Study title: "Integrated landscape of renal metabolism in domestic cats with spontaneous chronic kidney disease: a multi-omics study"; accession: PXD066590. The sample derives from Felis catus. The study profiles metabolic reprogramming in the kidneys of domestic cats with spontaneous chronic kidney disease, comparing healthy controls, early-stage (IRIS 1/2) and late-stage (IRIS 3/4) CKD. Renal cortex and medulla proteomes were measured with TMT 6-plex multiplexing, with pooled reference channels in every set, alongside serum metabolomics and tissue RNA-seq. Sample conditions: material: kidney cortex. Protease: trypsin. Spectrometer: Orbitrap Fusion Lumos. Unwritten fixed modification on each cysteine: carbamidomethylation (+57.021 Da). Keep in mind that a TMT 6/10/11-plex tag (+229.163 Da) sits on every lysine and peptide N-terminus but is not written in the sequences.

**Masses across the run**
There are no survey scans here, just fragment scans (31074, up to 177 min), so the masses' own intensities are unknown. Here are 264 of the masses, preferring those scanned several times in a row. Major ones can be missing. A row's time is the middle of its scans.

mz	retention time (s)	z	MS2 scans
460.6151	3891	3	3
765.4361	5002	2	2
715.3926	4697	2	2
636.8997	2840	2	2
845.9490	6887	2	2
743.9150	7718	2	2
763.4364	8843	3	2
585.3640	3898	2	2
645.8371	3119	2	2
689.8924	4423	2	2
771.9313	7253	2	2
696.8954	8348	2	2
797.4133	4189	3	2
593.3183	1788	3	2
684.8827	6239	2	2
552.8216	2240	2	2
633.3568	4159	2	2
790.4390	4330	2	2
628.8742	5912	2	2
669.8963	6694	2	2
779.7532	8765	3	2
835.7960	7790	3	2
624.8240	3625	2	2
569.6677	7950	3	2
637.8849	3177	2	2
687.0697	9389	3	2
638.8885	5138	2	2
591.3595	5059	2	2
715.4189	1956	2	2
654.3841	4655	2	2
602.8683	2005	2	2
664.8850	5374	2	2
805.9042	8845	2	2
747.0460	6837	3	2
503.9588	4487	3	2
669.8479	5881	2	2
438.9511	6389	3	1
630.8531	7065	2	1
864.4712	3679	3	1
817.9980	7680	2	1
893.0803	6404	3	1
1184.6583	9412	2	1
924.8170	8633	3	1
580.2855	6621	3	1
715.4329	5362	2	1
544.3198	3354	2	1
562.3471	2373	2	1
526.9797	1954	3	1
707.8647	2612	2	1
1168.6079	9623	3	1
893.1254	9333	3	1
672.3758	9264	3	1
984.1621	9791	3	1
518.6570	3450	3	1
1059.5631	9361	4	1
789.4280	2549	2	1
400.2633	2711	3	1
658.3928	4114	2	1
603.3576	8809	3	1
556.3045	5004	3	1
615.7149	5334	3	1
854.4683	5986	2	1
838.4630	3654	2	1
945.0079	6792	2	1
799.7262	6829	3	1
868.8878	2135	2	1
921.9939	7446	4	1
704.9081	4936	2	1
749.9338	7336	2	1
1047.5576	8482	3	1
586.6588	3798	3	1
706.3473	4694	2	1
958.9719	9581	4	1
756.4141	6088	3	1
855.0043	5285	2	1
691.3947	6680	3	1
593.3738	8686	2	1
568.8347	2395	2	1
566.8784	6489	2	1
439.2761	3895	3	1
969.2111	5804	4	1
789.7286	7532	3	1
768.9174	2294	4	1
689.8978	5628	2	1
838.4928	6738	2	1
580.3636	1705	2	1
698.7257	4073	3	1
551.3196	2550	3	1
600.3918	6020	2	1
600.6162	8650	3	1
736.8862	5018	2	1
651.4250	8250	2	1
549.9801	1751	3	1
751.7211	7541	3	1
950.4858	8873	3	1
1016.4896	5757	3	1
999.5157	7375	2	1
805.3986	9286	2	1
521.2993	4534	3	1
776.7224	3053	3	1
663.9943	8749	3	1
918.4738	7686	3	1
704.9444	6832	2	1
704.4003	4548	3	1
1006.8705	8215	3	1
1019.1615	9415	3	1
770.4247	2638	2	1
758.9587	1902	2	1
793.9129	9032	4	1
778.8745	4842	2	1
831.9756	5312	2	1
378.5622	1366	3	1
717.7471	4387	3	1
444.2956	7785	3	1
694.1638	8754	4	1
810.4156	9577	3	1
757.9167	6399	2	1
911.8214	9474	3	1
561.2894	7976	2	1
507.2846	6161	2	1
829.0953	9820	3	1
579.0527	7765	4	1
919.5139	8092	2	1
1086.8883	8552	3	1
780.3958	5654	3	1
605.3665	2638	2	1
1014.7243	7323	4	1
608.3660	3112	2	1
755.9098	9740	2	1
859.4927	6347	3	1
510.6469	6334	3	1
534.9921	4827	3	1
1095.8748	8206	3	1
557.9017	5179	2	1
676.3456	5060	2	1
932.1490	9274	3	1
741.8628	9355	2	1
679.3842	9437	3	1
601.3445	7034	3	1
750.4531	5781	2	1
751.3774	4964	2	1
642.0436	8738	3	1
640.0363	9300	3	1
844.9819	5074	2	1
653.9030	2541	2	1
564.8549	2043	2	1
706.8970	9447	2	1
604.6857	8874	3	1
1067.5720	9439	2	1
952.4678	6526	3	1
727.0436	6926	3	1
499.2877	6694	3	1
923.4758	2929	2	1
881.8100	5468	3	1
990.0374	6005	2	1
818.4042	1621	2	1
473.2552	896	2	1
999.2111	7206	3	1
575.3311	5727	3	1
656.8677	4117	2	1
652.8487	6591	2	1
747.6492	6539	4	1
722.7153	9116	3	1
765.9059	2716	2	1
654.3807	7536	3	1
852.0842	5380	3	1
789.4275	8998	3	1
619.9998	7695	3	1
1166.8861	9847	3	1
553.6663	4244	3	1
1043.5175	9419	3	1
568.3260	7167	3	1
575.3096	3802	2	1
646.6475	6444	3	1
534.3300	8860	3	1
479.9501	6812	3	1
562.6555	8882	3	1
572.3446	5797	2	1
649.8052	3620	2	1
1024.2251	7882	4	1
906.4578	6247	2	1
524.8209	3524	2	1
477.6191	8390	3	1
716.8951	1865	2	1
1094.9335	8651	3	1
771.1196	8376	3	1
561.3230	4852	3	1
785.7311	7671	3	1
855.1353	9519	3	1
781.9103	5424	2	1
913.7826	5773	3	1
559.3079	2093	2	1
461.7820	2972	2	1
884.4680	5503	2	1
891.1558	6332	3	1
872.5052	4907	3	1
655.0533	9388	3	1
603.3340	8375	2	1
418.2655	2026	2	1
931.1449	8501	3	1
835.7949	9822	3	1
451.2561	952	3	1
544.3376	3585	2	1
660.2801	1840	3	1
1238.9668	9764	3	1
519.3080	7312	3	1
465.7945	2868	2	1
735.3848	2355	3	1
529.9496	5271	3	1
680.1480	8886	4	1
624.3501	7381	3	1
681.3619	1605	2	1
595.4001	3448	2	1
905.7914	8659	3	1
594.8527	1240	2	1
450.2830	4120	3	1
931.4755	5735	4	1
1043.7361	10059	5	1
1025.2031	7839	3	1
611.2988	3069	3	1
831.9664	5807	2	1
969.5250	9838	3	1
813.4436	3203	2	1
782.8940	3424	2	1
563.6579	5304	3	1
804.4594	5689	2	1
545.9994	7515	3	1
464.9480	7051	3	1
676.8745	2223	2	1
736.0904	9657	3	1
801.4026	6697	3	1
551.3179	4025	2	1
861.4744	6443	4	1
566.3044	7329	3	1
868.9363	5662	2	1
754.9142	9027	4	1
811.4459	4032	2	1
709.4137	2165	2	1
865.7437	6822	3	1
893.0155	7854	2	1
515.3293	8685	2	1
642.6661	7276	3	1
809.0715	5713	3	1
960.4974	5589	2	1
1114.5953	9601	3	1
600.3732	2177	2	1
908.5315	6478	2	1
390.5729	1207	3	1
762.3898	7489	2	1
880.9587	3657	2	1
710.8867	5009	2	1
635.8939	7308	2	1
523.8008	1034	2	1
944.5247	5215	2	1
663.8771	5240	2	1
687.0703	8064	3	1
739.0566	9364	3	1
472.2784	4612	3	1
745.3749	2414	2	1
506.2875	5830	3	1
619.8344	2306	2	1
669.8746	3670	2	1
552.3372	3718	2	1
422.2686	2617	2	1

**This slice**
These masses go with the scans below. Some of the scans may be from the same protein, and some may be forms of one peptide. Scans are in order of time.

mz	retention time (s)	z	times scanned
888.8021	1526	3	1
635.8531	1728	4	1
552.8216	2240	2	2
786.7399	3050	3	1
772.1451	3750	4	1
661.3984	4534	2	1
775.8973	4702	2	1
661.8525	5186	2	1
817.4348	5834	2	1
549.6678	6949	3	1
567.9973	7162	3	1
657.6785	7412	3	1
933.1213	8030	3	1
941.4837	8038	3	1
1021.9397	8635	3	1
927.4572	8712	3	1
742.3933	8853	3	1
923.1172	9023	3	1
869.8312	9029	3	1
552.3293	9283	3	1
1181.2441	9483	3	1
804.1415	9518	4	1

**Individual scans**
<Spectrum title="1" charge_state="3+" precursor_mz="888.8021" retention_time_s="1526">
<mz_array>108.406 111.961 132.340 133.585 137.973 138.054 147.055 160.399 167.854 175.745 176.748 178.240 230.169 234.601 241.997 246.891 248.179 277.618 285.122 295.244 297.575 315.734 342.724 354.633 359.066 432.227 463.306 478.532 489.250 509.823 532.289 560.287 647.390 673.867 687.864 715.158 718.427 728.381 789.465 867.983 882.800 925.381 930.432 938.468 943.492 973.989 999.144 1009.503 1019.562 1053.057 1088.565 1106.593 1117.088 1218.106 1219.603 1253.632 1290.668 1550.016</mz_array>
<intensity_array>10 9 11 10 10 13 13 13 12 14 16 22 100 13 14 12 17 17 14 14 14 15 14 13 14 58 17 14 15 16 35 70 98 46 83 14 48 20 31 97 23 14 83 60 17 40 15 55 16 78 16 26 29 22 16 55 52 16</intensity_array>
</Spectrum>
First choice: SDGAPASDSKPSSTEAAPSSK 99%
Protein: Brain abundant membrane attached signal protein 1 (BASP1, A0ABI7YMM6)
Peak annotations: 463.306 = y(2)+, 647.390 = y(4)+, 718.427 = y(5)+, 789.465 = y(6)+, 1019.562 = y(8)+, 1106.593 = y(9)+, 1290.668 = y(11)+, 867.983 = y(13)++, 1053.057 = y(17)++, 1088.565 = y(18)++, 1117.088 = y(19)++, 432.227 = b(2)+, 489.250 = b(3)+, 560.287 = b(4)+, 728.381 = b(6)+, 930.432 = b(8)+, 687.864 = b(10)++, 938.468 = b(15)++, 973.989 = b(16)++, 1009.503 = b(17)++, 532.289 = a(4)+, 882.800 = prec-H2O+++, 230.169 = cleaved tag

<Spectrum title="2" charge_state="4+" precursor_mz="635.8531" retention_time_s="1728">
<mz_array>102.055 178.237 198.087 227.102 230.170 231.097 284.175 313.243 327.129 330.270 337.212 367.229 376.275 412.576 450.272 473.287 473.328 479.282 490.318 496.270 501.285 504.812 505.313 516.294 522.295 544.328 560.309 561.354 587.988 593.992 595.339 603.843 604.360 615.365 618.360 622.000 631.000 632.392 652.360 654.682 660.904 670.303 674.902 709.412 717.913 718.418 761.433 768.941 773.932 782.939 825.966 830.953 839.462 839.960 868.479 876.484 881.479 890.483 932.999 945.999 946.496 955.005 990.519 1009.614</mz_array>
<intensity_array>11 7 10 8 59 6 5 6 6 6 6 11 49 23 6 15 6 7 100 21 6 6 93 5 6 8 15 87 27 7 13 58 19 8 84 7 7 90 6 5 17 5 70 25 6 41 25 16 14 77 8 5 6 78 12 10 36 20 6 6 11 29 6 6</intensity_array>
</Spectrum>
First choice: HEVGKPEISENTEAANK 99%
Protein: LIM zinc-binding domain-containing protein (LIMA1, A0ABI8ABU0)
Peak annotations: 376.275 = y(1)+, 490.318 = y(2)+, 561.354 = y(3)+, 632.392 = y(4)+, 761.433 = y(5)+, 367.229 = b(1)+, 496.270 = b(2)+, 595.339 = b(3)+, 652.360 = b(4)+, 1009.614 = b(5)+, 505.313 = b(5)++, 337.212 = b(5)+++, 618.360 = b(7)++, 412.576 = b(7)+++, 674.902 = b(8)++, 450.272 = b(8)+++, 718.418 = b(9)++, 479.282 = b(9)+++, 782.939 = b(10)++, 522.295 = b(10)+++, 839.960 = b(11)++, 560.309 = b(11)+++, 890.483 = b(12)++, 593.992 = b(12)+++, 955.005 = b(13)++, 990.519 = b(14)++, 473.287 = y(2)-NH3+, 544.328 = y(3)-NH3+, 615.365 = y(4)-NH3+, 709.412 = b(9)-H2O++, 773.932 = b(10)-H2O++, 830.953 = b(11)-H2O++, 881.479 = b(12)-H2O++, 945.999 = b(13)-H2O++, 946.496 = b(13)-NH3++, 227.102 = PE internal, 231.097 = TE internal, 670.303 = PEISEN internal, 102.055 = immonium E, 230.170 = cleaved tag

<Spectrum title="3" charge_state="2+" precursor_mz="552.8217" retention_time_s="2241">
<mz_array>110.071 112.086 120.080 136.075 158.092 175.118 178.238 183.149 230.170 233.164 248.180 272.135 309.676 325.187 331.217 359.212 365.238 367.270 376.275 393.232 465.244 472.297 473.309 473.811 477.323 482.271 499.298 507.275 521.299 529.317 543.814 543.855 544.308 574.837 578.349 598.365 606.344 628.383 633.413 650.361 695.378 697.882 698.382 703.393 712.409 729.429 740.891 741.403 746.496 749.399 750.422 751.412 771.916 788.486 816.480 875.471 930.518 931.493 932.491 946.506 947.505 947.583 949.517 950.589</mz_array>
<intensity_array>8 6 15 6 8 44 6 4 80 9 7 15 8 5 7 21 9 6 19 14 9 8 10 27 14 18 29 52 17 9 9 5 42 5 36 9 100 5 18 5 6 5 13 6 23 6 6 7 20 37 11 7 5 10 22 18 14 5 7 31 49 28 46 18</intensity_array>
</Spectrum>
First choice: YNVPLNR 99%
Protein: LIM zinc-binding domain-containing protein (LIMA1, A0ABI8ABU0)
Peak annotations: 175.118 = y(1)+, 499.298 = y(4)+, 598.365 = y(5)+, 712.409 = y(6)+, 393.232 = b(1)+, 507.275 = b(2)+, 606.344 = b(3)+, 703.393 = b(4)+, 816.480 = b(5)+, 930.518 = b(6)+, 158.092 = y(1)-NH3+, 272.135 = y(2)-NH3+, 482.271 = y(4)-NH3+, 695.378 = y(6)-NH3+, 365.238 = a(1)+, 578.349 = a(3)+, 788.486 = a(5)+, 543.814 = prec-H2O++, 544.308 = prec-NH3++, 325.187 = PLN internal, 112.086 = immonium R-NH3, 136.075 = immonium Y, 230.170 = cleaved tag

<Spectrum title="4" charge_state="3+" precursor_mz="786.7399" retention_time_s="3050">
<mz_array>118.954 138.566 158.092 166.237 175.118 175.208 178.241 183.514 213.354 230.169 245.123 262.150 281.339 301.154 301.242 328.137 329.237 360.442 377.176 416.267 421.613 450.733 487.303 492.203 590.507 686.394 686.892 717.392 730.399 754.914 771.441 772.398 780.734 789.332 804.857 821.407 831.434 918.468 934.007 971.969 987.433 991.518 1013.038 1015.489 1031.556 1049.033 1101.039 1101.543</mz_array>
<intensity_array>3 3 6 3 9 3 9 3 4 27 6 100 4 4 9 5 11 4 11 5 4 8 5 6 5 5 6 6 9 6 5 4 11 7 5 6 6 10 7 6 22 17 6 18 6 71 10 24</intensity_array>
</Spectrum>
First choice: VSATENSLAIRPTPAEDDSR 99%
Protein: LIM zinc-binding domain-containing protein (LIMA1, A0ABI8ABU0)
Peak annotations: 175.118 = y(1)+, 262.150 = y(2)+, 377.176 = y(3)+, 492.203 = y(4)+, 789.332 = y(7)+, 987.433 = y(9)+, 821.407 = y(15)++, 971.969 = y(18)++, 1015.489 = y(19)++, 329.237 = b(1)+, 416.267 = b(2)+, 487.303 = b(3)+, 717.392 = b(5)+, 831.434 = b(6)+, 918.468 = b(7)+, 1031.556 = b(8)+, 686.394 = b(11)++, 934.007 = b(16)++, 991.518 = b(17)++, 1049.033 = b(18)++, 158.092 = y(1)-NH3+, 245.123 = y(2)-NH3+, 301.242 = a(1)+, 780.734 = prec-H2O+++, 230.169 = cleaved tag, 686.892 = b(11)++ 13C

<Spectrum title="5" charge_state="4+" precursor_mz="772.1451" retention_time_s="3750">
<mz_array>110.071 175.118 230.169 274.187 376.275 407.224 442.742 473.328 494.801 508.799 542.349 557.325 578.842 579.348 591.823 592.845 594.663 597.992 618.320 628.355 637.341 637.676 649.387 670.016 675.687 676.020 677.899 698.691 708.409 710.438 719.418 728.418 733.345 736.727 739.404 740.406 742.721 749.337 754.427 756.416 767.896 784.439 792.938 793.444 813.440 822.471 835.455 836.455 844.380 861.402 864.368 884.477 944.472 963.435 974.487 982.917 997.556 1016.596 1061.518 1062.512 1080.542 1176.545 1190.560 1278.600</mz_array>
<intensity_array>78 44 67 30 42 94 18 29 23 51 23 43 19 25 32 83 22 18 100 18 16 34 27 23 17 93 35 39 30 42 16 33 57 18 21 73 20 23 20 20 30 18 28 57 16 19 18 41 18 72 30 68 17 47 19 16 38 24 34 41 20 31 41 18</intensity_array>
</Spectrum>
First choice: KWENPALGTESHTDSLQN[Deamidated]GSAEVR 98%
Protein: LIM zinc-binding domain-containing protein (LIMA1, A0ABI8ABU0)
Peak annotations: 175.118 = y(1)+, 274.187 = y(2)+, 618.320 = y(6)+, 733.345 = y(7)+, 861.402 = y(8)+, 974.487 = y(9)+, 1061.518 = y(10)+, 1176.545 = y(11)+, 1016.596 = b(4)+, 508.799 = b(4)++, 557.325 = b(5)++, 592.845 = b(6)++, 649.387 = b(7)++, 677.899 = b(8)++, 728.418 = b(9)++, 792.938 = b(10)++, 836.455 = b(11)++, 637.341 = b(13)+++, 675.687 = b(14)+++, 844.380 = y(8)-NH3+, 719.418 = b(9)-H2O++, 110.071 = immonium H, 230.169 = cleaved tag, 637.676 = b(13)+++ 13C

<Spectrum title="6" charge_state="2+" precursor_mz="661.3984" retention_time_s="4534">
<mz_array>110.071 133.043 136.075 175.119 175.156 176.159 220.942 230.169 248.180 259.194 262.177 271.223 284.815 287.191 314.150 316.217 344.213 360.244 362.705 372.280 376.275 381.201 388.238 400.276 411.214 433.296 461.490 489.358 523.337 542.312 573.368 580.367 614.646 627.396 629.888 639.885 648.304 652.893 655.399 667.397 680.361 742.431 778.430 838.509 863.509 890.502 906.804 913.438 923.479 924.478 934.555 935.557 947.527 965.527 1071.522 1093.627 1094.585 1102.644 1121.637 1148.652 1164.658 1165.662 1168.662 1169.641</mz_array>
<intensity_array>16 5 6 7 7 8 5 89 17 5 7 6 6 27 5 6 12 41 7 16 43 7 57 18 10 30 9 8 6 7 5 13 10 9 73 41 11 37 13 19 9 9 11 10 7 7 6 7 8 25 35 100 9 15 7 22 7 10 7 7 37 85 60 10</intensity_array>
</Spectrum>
First choice: GTPGLSFGK 99%
Protein: Acyl-CoA dehydrogenase family member 8 (ACAD8, A0ABI7XAX1)
Peak annotations: 376.275 = y(1)+, 433.296 = y(2)+, 580.367 = y(3)+, 667.397 = y(4)+, 934.555 = y(7)+, 287.191 = b(1)+, 388.238 = b(2)+, 542.312 = b(4)+, 655.399 = b(5)+, 742.431 = b(6)+, 259.194 = a(1)+, 360.244 = a(2)+, 230.169 = cleaved tag

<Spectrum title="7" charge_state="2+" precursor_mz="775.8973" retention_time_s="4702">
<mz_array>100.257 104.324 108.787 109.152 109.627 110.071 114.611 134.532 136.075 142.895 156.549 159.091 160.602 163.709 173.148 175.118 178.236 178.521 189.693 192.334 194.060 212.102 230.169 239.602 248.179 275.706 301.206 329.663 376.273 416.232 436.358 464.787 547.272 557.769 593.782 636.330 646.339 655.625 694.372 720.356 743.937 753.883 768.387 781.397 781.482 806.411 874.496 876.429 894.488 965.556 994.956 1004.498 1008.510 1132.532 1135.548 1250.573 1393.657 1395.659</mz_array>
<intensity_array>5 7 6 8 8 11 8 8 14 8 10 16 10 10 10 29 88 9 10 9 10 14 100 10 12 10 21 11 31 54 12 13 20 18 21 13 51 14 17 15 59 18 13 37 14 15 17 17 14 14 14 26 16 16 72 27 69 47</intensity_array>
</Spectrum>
First choice: ADMVETQQLMR 99%
Protein: EH domain containing 2 (EHD2, A0ABI8ACV1)
Peak annotations: 175.118 = y(1)+, 1135.548 = y(9)+, 1250.573 = y(10)+, 301.206 = b(1)+, 416.232 = b(2)+, 547.272 = b(3)+, 646.339 = b(4)+, 876.429 = b(6)+, 230.169 = cleaved tag

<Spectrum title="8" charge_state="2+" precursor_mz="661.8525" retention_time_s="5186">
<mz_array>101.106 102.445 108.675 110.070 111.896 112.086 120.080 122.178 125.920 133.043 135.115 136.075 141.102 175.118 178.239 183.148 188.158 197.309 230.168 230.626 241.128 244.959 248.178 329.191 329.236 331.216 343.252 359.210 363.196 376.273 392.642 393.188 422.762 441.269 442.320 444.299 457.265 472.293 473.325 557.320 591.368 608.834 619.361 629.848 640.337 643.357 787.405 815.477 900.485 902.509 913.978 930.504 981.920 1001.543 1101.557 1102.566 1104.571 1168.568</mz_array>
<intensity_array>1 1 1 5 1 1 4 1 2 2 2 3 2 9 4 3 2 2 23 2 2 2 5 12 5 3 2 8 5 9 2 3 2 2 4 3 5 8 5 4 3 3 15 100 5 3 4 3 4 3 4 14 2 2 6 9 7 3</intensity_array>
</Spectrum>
First choice: ELFPVDAM[Oxidation]R 99%
Protein: Acyl-CoA dehydrogenase family member 8 (ACAD8, A0ABI7XAX1)
Peak annotations: 175.118 = y(1)+, 393.188 = y(3)+, 359.210 = b(1)+, 472.293 = b(2)+, 619.361 = b(3)+, 815.477 = b(5)+, 930.504 = b(6)+, 1001.543 = b(7)+, 329.191 = y(3)-CH4SO+, 640.337 = y(6)-CH4SO+, 787.405 = y(7)-CH4SO+, 900.485 = y(8)-CH4SO+, 331.216 = a(1)+, 444.299 = a(2)+, 591.368 = a(3)+, 902.509 = a(6)+, 629.848 = prec-CH4SO++, 112.086 = immonium R-NH3, 120.080 = immonium F, 230.168 = cleaved tag

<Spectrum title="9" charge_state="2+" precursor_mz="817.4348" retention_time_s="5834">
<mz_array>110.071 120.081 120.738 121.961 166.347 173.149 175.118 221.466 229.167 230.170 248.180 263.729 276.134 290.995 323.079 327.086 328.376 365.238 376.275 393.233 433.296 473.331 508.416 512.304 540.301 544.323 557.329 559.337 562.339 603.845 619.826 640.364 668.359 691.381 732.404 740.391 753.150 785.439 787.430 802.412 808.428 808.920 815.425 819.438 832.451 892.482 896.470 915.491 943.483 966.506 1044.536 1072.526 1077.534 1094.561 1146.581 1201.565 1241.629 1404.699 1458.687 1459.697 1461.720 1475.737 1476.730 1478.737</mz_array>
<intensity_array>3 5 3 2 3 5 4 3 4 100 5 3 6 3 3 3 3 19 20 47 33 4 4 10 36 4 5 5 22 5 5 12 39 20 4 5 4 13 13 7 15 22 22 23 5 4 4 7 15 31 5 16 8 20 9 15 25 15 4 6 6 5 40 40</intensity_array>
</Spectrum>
First choice: YFQFQEEGK 99%
Protein: Arp2/3 complex 34 kDa subunit (ARPC2, A0ABI7YXA9)
Peak annotations: 376.275 = y(1)+, 433.296 = y(2)+, 562.339 = y(3)+, 691.381 = y(4)+, 819.438 = y(5)+, 966.506 = y(6)+, 1094.561 = y(7)+, 1241.629 = y(8)+, 393.233 = b(1)+, 540.301 = b(2)+, 668.359 = b(3)+, 815.425 = b(4)+, 943.483 = b(5)+, 1072.526 = b(6)+, 1201.565 = b(7)+, 544.323 = y(3)-H2O+, 802.412 = y(5)-NH3+, 1077.534 = y(7)-NH3+, 365.238 = a(1)+, 512.304 = a(2)+, 640.364 = a(3)+, 787.430 = a(4)+, 915.491 = a(5)+, 1044.536 = a(6)+, 808.428 = prec-H2O++, 808.920 = prec-NH3++, 276.134 = FQ internal, 120.081 = immonium F, 230.170 = cleaved tag

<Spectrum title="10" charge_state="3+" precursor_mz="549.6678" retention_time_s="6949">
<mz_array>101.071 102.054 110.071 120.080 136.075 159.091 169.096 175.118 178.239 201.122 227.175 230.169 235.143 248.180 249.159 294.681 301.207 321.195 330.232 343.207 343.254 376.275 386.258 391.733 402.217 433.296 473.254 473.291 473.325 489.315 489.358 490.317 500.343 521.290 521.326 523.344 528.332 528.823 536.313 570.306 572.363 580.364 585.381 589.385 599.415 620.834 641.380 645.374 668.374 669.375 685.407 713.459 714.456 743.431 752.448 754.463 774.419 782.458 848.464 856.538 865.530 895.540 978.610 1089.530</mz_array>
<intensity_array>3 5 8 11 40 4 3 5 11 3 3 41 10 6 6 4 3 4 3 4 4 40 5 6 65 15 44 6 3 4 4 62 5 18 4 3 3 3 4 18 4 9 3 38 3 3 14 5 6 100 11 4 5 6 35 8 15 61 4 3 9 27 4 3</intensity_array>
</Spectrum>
First choice: AGDPVILYVNK 99%
Protein: Transmembrane 9 superfamily member (TM9SF1, A0ABI8A220)
Peak annotations: 376.275 = y(1)+, 490.317 = y(2)+, 589.385 = y(3)+, 752.448 = y(4)+, 865.530 = y(5)+, 978.610 = y(6)+, 301.207 = b(1)+, 473.254 = b(3)+, 570.306 = b(4)+, 669.375 = b(5)+, 782.458 = b(6)+, 895.540 = b(7)+, 473.291 = y(2)-NH3+, 572.363 = y(3)-NH3+, 330.232 = a(2)+, 641.380 = a(5)+, 754.463 = a(6)+, 227.175 = IL internal, 136.075 = immonium Y, 230.169 = cleaved tag

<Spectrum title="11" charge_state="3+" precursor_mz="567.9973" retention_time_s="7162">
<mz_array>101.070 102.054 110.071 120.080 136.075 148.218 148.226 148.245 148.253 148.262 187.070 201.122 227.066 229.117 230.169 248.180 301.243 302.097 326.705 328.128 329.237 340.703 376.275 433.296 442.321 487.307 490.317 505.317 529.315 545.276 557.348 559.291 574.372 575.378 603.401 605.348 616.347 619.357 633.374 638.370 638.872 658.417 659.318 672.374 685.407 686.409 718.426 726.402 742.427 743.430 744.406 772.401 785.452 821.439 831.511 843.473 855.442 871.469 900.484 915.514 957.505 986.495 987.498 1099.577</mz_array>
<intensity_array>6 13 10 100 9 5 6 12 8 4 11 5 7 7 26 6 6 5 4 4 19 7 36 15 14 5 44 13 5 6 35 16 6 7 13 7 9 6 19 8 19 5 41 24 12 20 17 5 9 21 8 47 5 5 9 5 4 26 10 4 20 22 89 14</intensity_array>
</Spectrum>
First choice: GEENIVIDLGGK 99%
Protein: Fibrinogen-like protein 1 (FGL1, A0ABI7WWF6)
Peak annotations: 376.275 = y(1)+, 433.296 = y(2)+, 490.317 = y(3)+, 603.401 = y(4)+, 718.426 = y(5)+, 831.511 = y(6)+, 545.276 = b(3)+, 659.318 = b(4)+, 772.401 = b(5)+, 871.469 = b(6)+, 1099.577 = b(8)+, 744.406 = a(5)+, 843.473 = a(6)+, 102.054 = immonium E, 230.169 = cleaved tag
Likely also present: AEELLDGIQEK/3 at m/z 568.33, with 505.317 = y(2)+, 559.291 = b(3)+, 633.374 = y(3)+, 672.374 = b(4)+, 900.484 = b(6)+, 957.505 = b(7)+

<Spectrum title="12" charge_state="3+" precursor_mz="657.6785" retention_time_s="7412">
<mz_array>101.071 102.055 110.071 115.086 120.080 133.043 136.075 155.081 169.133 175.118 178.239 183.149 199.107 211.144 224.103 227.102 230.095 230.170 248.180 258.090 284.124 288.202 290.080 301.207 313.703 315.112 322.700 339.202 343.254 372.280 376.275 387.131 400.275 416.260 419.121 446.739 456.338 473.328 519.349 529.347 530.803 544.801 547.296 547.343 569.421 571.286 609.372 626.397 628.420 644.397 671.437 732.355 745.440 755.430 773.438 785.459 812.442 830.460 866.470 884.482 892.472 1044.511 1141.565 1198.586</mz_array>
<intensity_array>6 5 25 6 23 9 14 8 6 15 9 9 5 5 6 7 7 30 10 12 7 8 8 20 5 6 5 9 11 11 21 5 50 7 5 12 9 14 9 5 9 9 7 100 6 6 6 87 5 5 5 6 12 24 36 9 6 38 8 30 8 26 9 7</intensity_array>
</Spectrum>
First choice: AVFPEGPCEEPLQLR 99%
Protein: ArfGAP with RhoGAP domain, ankyrin repeat and PH domain 1 (ARAP1, A0ABI7ZJL3)
Peak annotations: 175.118 = y(1)+, 288.202 = y(2)+, 416.260 = y(3)+, 529.347 = y(4)+, 626.397 = y(5)+, 313.703 = y(5)++, 884.482 = y(7)+, 1044.511 = y(8)+, 1141.565 = y(9)+, 571.286 = y(9)++, 1198.586 = y(10)+, 301.207 = b(1)+, 400.275 = b(2)+, 547.343 = b(3)+, 644.397 = b(4)+, 773.438 = b(5)+, 830.460 = b(6)+, 609.372 = y(5)-NH3+, 866.470 = y(7)-H2O+, 812.442 = b(6)-H2O+, 372.280 = a(2)+, 519.349 = a(3)+, 745.440 = a(5)+, 155.081 = GP internal, 183.149 = PL-CO internal, 199.107 = PE-CO internal, 211.144 = PL internal, 227.102 = PE internal, 230.095 = PC-CO internal, 258.090 = PC internal, 284.124 = PEG internal, 290.080 = CE internal, 315.112 = GPC internal, 339.202 = PLQ internal, 387.131 = PCE internal, 419.121 = CEE internal, 101.071 = immonium Q, 102.055 = immonium E, 120.080 = immonium F, 133.043 = immonium C(cam), 230.170 = cleaved tag

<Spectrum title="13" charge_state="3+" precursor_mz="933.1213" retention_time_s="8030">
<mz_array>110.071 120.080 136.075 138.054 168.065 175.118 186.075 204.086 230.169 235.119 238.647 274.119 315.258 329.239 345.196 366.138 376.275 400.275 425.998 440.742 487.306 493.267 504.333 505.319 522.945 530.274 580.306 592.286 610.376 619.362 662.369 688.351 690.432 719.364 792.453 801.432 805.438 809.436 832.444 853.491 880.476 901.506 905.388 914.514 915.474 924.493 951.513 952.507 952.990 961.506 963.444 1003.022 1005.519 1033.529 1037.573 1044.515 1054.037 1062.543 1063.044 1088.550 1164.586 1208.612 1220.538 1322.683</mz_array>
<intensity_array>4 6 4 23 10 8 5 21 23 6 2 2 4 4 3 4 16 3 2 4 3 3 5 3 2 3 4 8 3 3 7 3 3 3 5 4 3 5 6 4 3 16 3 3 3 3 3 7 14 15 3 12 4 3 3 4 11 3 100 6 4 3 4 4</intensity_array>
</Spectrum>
First choice: VAFDFAAQEM[Oxidation]APHMAEWDQK as its M+1 isotope 50% / VAFDFAAQEMAPHM[Oxidation]AEWDQK as its M+1 isotope 45%
Localization is not certain.
Protein: Acyl-CoA dehydrogenase family member 8 (ACAD8, A0ABI7XAX1)
Peak annotations (top candidate): 376.275 = y(1)+, 504.333 = y(2)+, 619.362 = y(3)+, 805.438 = y(4)+, 1005.519 = y(6)+, 329.239 = b(1)+, 400.275 = b(2)+, 662.369 = b(4)+, 809.436 = b(5)+, 880.476 = b(6)+, 951.513 = b(7)+, 1208.612 = b(9)+, 487.306 = y(2)-NH3+, 1062.543 = b(8)-NH3+, 110.071 = immonium H, 120.080 = immonium F, 230.169 = cleaved tag

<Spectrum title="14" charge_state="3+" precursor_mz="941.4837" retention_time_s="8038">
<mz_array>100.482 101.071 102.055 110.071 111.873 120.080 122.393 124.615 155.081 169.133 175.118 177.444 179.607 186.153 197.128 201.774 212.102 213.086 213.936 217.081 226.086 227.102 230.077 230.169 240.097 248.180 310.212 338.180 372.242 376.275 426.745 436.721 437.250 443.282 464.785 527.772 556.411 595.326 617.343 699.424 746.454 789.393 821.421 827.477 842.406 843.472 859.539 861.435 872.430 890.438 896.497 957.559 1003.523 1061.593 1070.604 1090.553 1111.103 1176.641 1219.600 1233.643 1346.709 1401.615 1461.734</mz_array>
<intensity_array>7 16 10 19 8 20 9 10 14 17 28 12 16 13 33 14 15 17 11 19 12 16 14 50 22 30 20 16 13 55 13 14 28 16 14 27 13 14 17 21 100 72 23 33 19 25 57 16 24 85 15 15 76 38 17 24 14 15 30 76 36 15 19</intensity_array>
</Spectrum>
First choice: AAASSGDTLSEQQLGDSDIPVIVYR as its M+1 isotope 95%
Protein: ArfGAP with RhoGAP domain, ankyrin repeat and PH domain 1 (ARAP1, A0ABI7ZJL3)
Peak annotations: 175.118 = y(1)+, 338.180 = y(2)+, 437.250 = y(3)+, 746.454 = y(6)+, 859.539 = y(7)+, 1061.593 = y(9)+, 1233.643 = y(11)+, 372.242 = b(2)+, 443.282 = b(3)+, 617.343 = b(5)+, 789.393 = b(7)+, 890.438 = b(8)+, 1003.523 = b(9)+, 1090.553 = b(10)+, 1219.600 = b(11)+, 872.430 = b(8)-H2O+, 169.133 = PV-CO internal, 197.128 = PV internal, 217.081 = DT internal, 310.212 = IPV internal, 101.071 = immonium Q, 102.055 = immonium E, 230.169 = cleaved tag

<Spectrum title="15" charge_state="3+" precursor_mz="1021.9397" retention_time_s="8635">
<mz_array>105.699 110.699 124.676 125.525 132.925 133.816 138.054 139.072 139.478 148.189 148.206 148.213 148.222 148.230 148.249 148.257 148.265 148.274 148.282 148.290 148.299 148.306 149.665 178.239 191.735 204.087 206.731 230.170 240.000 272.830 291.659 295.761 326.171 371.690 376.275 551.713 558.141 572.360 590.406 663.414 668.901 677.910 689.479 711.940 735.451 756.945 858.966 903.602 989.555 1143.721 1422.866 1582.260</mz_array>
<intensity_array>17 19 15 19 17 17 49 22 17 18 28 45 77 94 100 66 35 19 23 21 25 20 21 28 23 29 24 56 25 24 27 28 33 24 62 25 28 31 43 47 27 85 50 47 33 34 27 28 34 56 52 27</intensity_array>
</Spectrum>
First choice: VKEISQPNWTPPPEVTLVLTK 90%
Protein: Protein disulfide-isomerase (PDIA4, A0ABI8A4T8)
Peak annotations: 376.275 = y(1)+, 590.406 = y(3)+, 689.479 = y(4)+, 903.602 = y(6)+, 663.414 = y(10)++, 1422.866 = y(11)+, 711.940 = y(11)++, 1143.721 = b(6)+, 572.360 = b(6)++, 677.910 = b(8)++, 668.901 = b(8)-H2O++, 326.171 = PEV internal, 230.170 = cleaved tag

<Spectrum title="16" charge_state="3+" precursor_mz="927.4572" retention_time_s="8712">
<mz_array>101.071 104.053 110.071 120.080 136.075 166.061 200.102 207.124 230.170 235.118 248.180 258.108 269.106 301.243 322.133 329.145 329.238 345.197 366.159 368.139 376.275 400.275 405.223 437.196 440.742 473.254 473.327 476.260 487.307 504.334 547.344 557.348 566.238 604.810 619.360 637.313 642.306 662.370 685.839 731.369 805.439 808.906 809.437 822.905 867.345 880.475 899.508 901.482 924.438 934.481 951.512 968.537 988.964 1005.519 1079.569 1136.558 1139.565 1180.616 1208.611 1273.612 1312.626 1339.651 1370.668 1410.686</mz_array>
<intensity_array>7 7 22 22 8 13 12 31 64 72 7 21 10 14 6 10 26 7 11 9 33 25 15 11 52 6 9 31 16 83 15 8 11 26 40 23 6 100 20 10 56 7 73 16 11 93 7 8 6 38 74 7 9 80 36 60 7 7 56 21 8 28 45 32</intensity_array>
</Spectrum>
First choice: VAFDFAAQEMAPHMAEWDQK 99%
Protein: Acyl-CoA dehydrogenase family member 8 (ACAD8, A0ABI7XAX1)
Peak annotations: 376.275 = y(1)+, 504.334 = y(2)+, 619.360 = y(3)+, 805.439 = y(4)+, 934.481 = y(5)+, 1005.519 = y(6)+, 1136.558 = y(7)+, 1273.612 = y(8)+, 637.313 = y(8)++, 1370.668 = y(9)+, 685.839 = y(9)++, 329.238 = b(1)+, 400.275 = b(2)+, 547.344 = b(3)+, 662.370 = b(4)+, 809.437 = b(5)+, 880.475 = b(6)+, 951.512 = b(7)+, 1079.569 = b(8)+, 1208.611 = b(9)+, 1339.651 = b(10)+, 1410.686 = b(11)+, 822.905 = b(13)++, 487.307 = y(2)-NH3+, 301.243 = a(1)+, 1180.616 = a(9)+, 200.102 = AQ internal, 207.124 = PH-CO internal, 235.118 = PH internal, 258.108 = QE internal, 269.106 = HM internal, 329.145 = AQE internal, 366.159 = PHM internal, 437.196 = MAPH internal, 566.238 = PHMAE internal, 101.071 = immonium Q, 104.053 = immonium M, 110.071 = immonium H, 120.080 = immonium F, 230.170 = cleaved tag

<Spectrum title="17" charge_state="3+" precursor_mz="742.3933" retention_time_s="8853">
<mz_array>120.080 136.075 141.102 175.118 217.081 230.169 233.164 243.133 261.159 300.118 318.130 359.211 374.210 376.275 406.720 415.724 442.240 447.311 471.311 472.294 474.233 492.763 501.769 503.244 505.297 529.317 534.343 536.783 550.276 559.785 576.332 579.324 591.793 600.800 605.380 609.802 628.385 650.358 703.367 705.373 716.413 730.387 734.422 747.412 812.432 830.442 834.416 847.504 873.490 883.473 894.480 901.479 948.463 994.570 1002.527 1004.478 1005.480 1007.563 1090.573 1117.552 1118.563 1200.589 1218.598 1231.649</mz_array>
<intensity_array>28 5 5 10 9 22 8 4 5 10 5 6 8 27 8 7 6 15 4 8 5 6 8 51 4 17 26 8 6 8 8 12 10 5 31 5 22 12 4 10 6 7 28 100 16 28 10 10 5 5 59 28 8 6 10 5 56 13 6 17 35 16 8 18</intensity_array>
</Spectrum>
First choice: EIGVDSATDTLFPAGTFVR 99%
Protein: Retinoic acid receptor responder protein 2 (RARRES2, A0ABI8A8Y7)
Peak annotations: 175.118 = y(1)+, 579.324 = y(5)+, 650.358 = y(6)+, 747.412 = y(7)+, 374.210 = y(7)++, 894.480 = y(8)+, 1007.563 = y(9)+, 359.211 = b(1)+, 472.294 = b(2)+, 529.317 = b(3)+, 628.385 = b(4)+, 830.442 = b(6)+, 901.479 = b(7)+, 1002.527 = b(8)+, 1117.552 = b(9)+, 1218.598 = b(10)+, 730.387 = y(7)-NH3+, 812.432 = b(6)-H2O+, 883.473 = b(7)-H2O+, 1200.589 = b(10)-H2O+, 873.490 = a(7)+, 217.081 = TD internal, 233.164 = LF-CO internal, 261.159 = LF internal, 300.118 = TDT-H2O internal, 318.130 = TDT internal, 474.233 = PAGTF internal, 120.080 = immonium F, 230.169 = cleaved tag
Likely also present: QFAEENGLLFLEASAK/3 at m/z 742.41, with 376.275 = y(1)+, 447.311 = y(2)+, 505.297 = b(2)+, 534.343 = y(3)+, 576.332 = b(3)+, 605.380 = y(4)+, 705.373 = b(4)+, 734.422 = y(5)+, 834.416 = b(5)+, 847.504 = y(6)+, 948.463 = b(6)+, 994.570 = y(7)+, 1005.480 = b(7)+, 1118.563 = b(8)+, 1231.649 = b(9)+

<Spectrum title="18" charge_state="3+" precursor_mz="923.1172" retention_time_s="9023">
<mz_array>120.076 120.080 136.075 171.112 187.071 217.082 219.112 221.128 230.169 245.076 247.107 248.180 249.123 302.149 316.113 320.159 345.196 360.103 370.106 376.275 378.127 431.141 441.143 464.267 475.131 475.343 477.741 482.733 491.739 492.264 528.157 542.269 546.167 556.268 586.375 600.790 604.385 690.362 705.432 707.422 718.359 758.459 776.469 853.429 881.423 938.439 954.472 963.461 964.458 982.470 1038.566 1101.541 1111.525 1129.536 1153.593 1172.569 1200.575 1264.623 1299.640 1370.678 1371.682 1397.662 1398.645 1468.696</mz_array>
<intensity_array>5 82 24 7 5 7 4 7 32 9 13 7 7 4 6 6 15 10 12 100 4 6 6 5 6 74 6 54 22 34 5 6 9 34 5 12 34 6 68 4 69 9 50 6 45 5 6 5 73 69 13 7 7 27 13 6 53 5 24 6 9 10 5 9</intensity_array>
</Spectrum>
First choice: DFPEYTFAVADEDDFATEVK 99%
Protein: Protein disulfide-isomerase (PDIA4, A0ABI8A4T8)
Peak annotations: 376.275 = y(1)+, 475.343 = y(2)+, 604.385 = y(3)+, 705.432 = y(4)+, 776.469 = y(5)+, 1038.566 = y(7)+, 1153.593 = y(8)+, 1397.662 = y(10)+, 1468.696 = y(11)+, 345.196 = b(1)+, 492.264 = b(2)+, 718.359 = b(4)+, 881.423 = b(5)+, 982.470 = b(6)+, 1129.536 = b(7)+, 1200.575 = b(8)+, 1299.640 = b(9)+, 1370.678 = b(10)+, 586.375 = y(3)-H2O+, 758.459 = y(5)-H2O+, 1264.623 = y(9)-H2O+, 964.458 = b(6)-H2O+, 1111.525 = b(7)-H2O+, 464.267 = a(2)+, 690.362 = a(4)+, 853.429 = a(5)+, 954.472 = a(6)+, 1101.541 = a(7)+, 171.112 = AV internal, 187.071 = AD internal, 217.082 = DE-CO internal, 219.112 = FA internal, 221.128 = TF-CO internal, 245.076 = DE internal, 249.123 = TF internal, 302.149 = TFA-H2O internal, 316.113 = ADE internal, 320.159 = TFA internal, 360.103 = DED internal, 378.127 = DDF internal, 431.141 = ADED internal, 475.131 = DEDD internal, 120.080 = immonium F, 136.075 = immonium Y, 230.169 = cleaved tag, 1371.682 = b(10)+ 13C

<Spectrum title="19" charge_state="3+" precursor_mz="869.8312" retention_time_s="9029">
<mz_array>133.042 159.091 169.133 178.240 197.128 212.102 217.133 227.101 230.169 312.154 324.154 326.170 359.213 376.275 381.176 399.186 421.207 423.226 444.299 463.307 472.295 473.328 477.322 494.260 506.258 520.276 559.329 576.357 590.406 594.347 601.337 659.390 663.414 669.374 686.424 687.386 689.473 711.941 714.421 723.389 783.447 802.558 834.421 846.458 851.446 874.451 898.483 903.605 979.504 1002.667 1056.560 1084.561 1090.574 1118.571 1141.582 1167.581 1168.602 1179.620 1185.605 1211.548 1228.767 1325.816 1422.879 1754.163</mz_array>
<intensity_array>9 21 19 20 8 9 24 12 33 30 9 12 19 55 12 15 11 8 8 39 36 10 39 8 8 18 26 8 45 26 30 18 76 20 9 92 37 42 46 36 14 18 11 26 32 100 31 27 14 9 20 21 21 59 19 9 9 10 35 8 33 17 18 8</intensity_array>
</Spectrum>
Relative to scan 15, the neutral mass is about 456.33 Da lighter. The peaks in common include scan 15's y(1)+, y(3)+, y(4)+, y(6)+, y(10)++, y(11)+ and y(11)++. Moved by the same mass: that scan's b(6)+ to 687.386 (b(4)+ here).
First choice: EISQPNWTPPPEVTLVLTK 99%
Protein: Protein disulfide-isomerase (PDIA4, A0ABI8A4T8)
Peak annotations: 376.275 = y(1)+, 477.322 = y(2)+, 590.406 = y(3)+, 689.473 = y(4)+, 802.558 = y(5)+, 903.605 = y(6)+, 1002.667 = y(7)+, 1228.767 = y(9)+, 1325.816 = y(10)+, 663.414 = y(10)++, 1422.879 = y(11)+, 711.941 = y(11)++, 359.213 = b(1)+, 472.295 = b(2)+, 559.329 = b(3)+, 687.386 = b(4)+, 898.483 = b(6)+, 1084.561 = b(7)+, 1185.605 = b(8)+, 669.374 = b(4)-H2O+, 444.299 = a(2)+, 659.390 = a(4)+, 1056.560 = a(7)+, 212.102 = PN internal, 227.101 = PE internal, 324.154 = PPE internal, 326.170 = PEV internal, 421.207 = PPPE internal, 423.226 = PPEV internal, 520.276 = PPPEV internal, 159.091 = immonium W, 230.169 = cleaved tag

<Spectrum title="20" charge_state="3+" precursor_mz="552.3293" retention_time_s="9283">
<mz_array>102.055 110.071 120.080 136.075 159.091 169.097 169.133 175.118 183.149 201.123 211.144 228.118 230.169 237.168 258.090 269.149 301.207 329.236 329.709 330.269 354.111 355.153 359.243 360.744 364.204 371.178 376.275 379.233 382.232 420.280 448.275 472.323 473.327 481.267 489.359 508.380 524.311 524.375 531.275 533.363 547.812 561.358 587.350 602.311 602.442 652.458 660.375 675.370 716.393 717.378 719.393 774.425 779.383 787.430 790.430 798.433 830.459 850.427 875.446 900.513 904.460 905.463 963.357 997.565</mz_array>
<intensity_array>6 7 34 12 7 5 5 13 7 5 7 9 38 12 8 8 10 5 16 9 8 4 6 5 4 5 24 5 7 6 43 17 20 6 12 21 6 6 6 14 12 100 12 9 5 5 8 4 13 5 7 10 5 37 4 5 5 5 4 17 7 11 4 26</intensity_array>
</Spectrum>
First choice: AFIPPLAEDLLAR 99%
Protein: ArfGAP with RhoGAP domain, ankyrin repeat and PH domain 1 (ARAP1, A0ABI7ZJL3)
Peak annotations: 175.118 = y(1)+, 359.243 = y(3)+, 472.323 = y(4)+, 587.350 = y(5)+, 716.393 = y(6)+, 787.430 = y(7)+, 900.513 = y(8)+, 997.565 = y(9)+, 547.812 = y(10)++, 301.207 = b(1)+, 448.275 = b(2)+, 561.358 = b(3)+, 420.280 = a(2)+, 533.363 = a(3)+, 183.149 = IP-CO internal, 211.144 = IP internal, 379.233 = PPLA internal, 102.055 = immonium E, 120.080 = immonium F, 230.169 = cleaved tag

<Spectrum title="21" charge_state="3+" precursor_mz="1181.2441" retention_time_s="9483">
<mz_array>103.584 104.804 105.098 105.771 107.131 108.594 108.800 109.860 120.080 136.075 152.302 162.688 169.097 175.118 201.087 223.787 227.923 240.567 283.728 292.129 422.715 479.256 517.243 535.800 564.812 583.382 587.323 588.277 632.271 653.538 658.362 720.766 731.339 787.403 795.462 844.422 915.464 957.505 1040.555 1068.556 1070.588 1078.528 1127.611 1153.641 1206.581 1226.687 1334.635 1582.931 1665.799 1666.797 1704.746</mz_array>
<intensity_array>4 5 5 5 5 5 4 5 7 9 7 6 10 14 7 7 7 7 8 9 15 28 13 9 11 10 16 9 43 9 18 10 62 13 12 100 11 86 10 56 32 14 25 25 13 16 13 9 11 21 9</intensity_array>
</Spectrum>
First choice: DGDDVIIIGVFTAESDPAYQQYQEAANNLR 99%
Protein: Protein disulfide-isomerase (PDIA4, A0ABI8A4T8)
Peak annotations: 175.118 = y(1)+, 587.323 = y(5)+, 658.362 = y(6)+, 787.403 = y(7)+, 915.464 = y(8)+, 1078.528 = y(9)+, 1206.581 = y(10)+, 1334.635 = y(11)+, 1665.799 = y(14)+, 517.243 = b(3)+, 632.271 = b(4)+, 731.339 = b(5)+, 844.422 = b(6)+, 957.505 = b(7)+, 1070.588 = b(8)+, 1127.611 = b(9)+, 1226.687 = b(10)+, 169.097 = PA internal, 201.087 = AE internal, 292.129 = YQ internal, 588.277 = PAYQQ internal, 120.080 = immonium F, 136.075 = immonium Y, 1666.797 = y(14)+ 13C

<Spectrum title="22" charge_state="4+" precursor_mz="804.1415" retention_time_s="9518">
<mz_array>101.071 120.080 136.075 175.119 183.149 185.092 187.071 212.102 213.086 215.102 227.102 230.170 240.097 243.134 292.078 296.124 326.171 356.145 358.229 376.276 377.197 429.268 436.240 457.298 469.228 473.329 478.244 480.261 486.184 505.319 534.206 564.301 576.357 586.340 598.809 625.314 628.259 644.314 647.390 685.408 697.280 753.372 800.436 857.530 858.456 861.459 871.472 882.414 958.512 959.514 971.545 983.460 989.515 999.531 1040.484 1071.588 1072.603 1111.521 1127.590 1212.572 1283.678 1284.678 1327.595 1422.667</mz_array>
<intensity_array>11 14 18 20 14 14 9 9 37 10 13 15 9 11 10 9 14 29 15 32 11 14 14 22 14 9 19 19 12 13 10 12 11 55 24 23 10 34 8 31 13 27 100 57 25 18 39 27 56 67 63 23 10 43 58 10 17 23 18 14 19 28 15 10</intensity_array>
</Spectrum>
First choice: QVEVDAQQCMLEILDTAGTEQFTAMR 99%
Protein: small monomeric GTPase (RAP1B, A0ABI7WVY0)
Peak annotations: 175.119 = y(1)+, 377.197 = y(3)+, 478.244 = y(4)+, 625.314 = y(5)+, 753.372 = y(6)+, 882.414 = y(7)+, 983.460 = y(8)+, 1040.484 = y(9)+, 1111.521 = y(10)+, 1212.572 = y(11)+, 1327.595 = y(12)+, 358.229 = b(1)+, 457.298 = b(2)+, 586.340 = b(3)+, 685.408 = b(4)+, 800.436 = b(5)+, 871.472 = b(6)+, 999.531 = b(7)+, 1127.590 = b(8)+, 1422.667 = y(13)-H2O+, 187.071 = DA internal, 215.102 = VD internal, 243.134 = LE internal, 292.078 = CM internal, 534.206 = CMLE internal, 101.071 = immonium Q, 120.080 = immonium F, 230.170 = cleaved tag

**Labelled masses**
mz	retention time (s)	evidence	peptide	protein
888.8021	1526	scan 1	SDGAPASDSKPSSTEAAPSSK	BASP1
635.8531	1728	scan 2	HEVGKPEISENTEAANK	LIMA1
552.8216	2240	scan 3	YNVPLNR	LIMA1
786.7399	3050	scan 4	VSATENSLAIRPTPAEDDSR	LIMA1
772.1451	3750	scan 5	KWENPALGTESHTDSLQN[Deamidated]GSAEVR	LIMA1
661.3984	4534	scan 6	GTPGLSFGK	ACAD8
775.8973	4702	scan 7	ADMVETQQLMR	EHD2
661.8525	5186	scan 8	ELFPVDAM[Oxidation]R	ACAD8
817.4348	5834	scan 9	YFQFQEEGK	ARPC2
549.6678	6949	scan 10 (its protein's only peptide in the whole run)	AGDPVILYVNK	TM9SF1 (rests on one peptide)
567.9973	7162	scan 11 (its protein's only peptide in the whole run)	GEENIVIDLGGK	FGL1 (rests on one peptide)
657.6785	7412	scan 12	AVFPEGPCEEPLQLR	ARAP1
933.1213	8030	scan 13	VAFDFAAQEM[Oxidation]APHMAEWDQK as its M+1 isotope (site uncertain)	ACAD8
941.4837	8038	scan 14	AAASSGDTLSEQQLGDSDIPVIVYR as its M+1 isotope	ARAP1
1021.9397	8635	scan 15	VKEISQPNWTPPPEVTLVLTK	PDIA4
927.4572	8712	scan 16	VAFDFAAQEMAPHMAEWDQK	ACAD8
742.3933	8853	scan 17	EIGVDSATDTLFPAGTFVR	RARRES2
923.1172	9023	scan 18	DFPEYTFAVADEDDFATEVK	PDIA4
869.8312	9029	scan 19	EISQPNWTPPPEVTLVLTK	PDIA4
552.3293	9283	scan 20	AFIPPLAEDLLAR	ARAP1
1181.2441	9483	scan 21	DGDDVIIIGVFTAESDPAYQQYQEAANNLR	PDIA4
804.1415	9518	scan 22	QVEVDAQQCMLEILDTAGTEQFTAMR	RAP1B

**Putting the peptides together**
- Scans 2, 3, 4 and 5: 4 peptides of LIM zinc-binding domain-containing protein (LIMA1, A0ABI8ABU0). These scans cover residues 95-118, 190-206, 210-216 and 345-364 of its 780 residues.
- Scans 6, 8, 13 and 16: 3 peptides of Acyl-CoA dehydrogenase family member 8 (ACAD8, A0ABI7XAX1). These scans cover residues 51-79 and 223-231 of its 415 residues.
- Scans 12, 14 and 20: 3 peptides of ArfGAP with RhoGAP domain, ankyrin repeat and PH domain 1 (ARAP1, A0ABI7ZJL3). These scans cover residues 872-884, 917-931 and 976-1000 of its 1463 residues.
- Scans 15, 18, 19 and 21: 4 peptides of Protein disulfide-isomerase (PDIA4, A0ABI8A4T8). These scans cover residues 314-334, 452-481 and 594-613 of its 795 residues.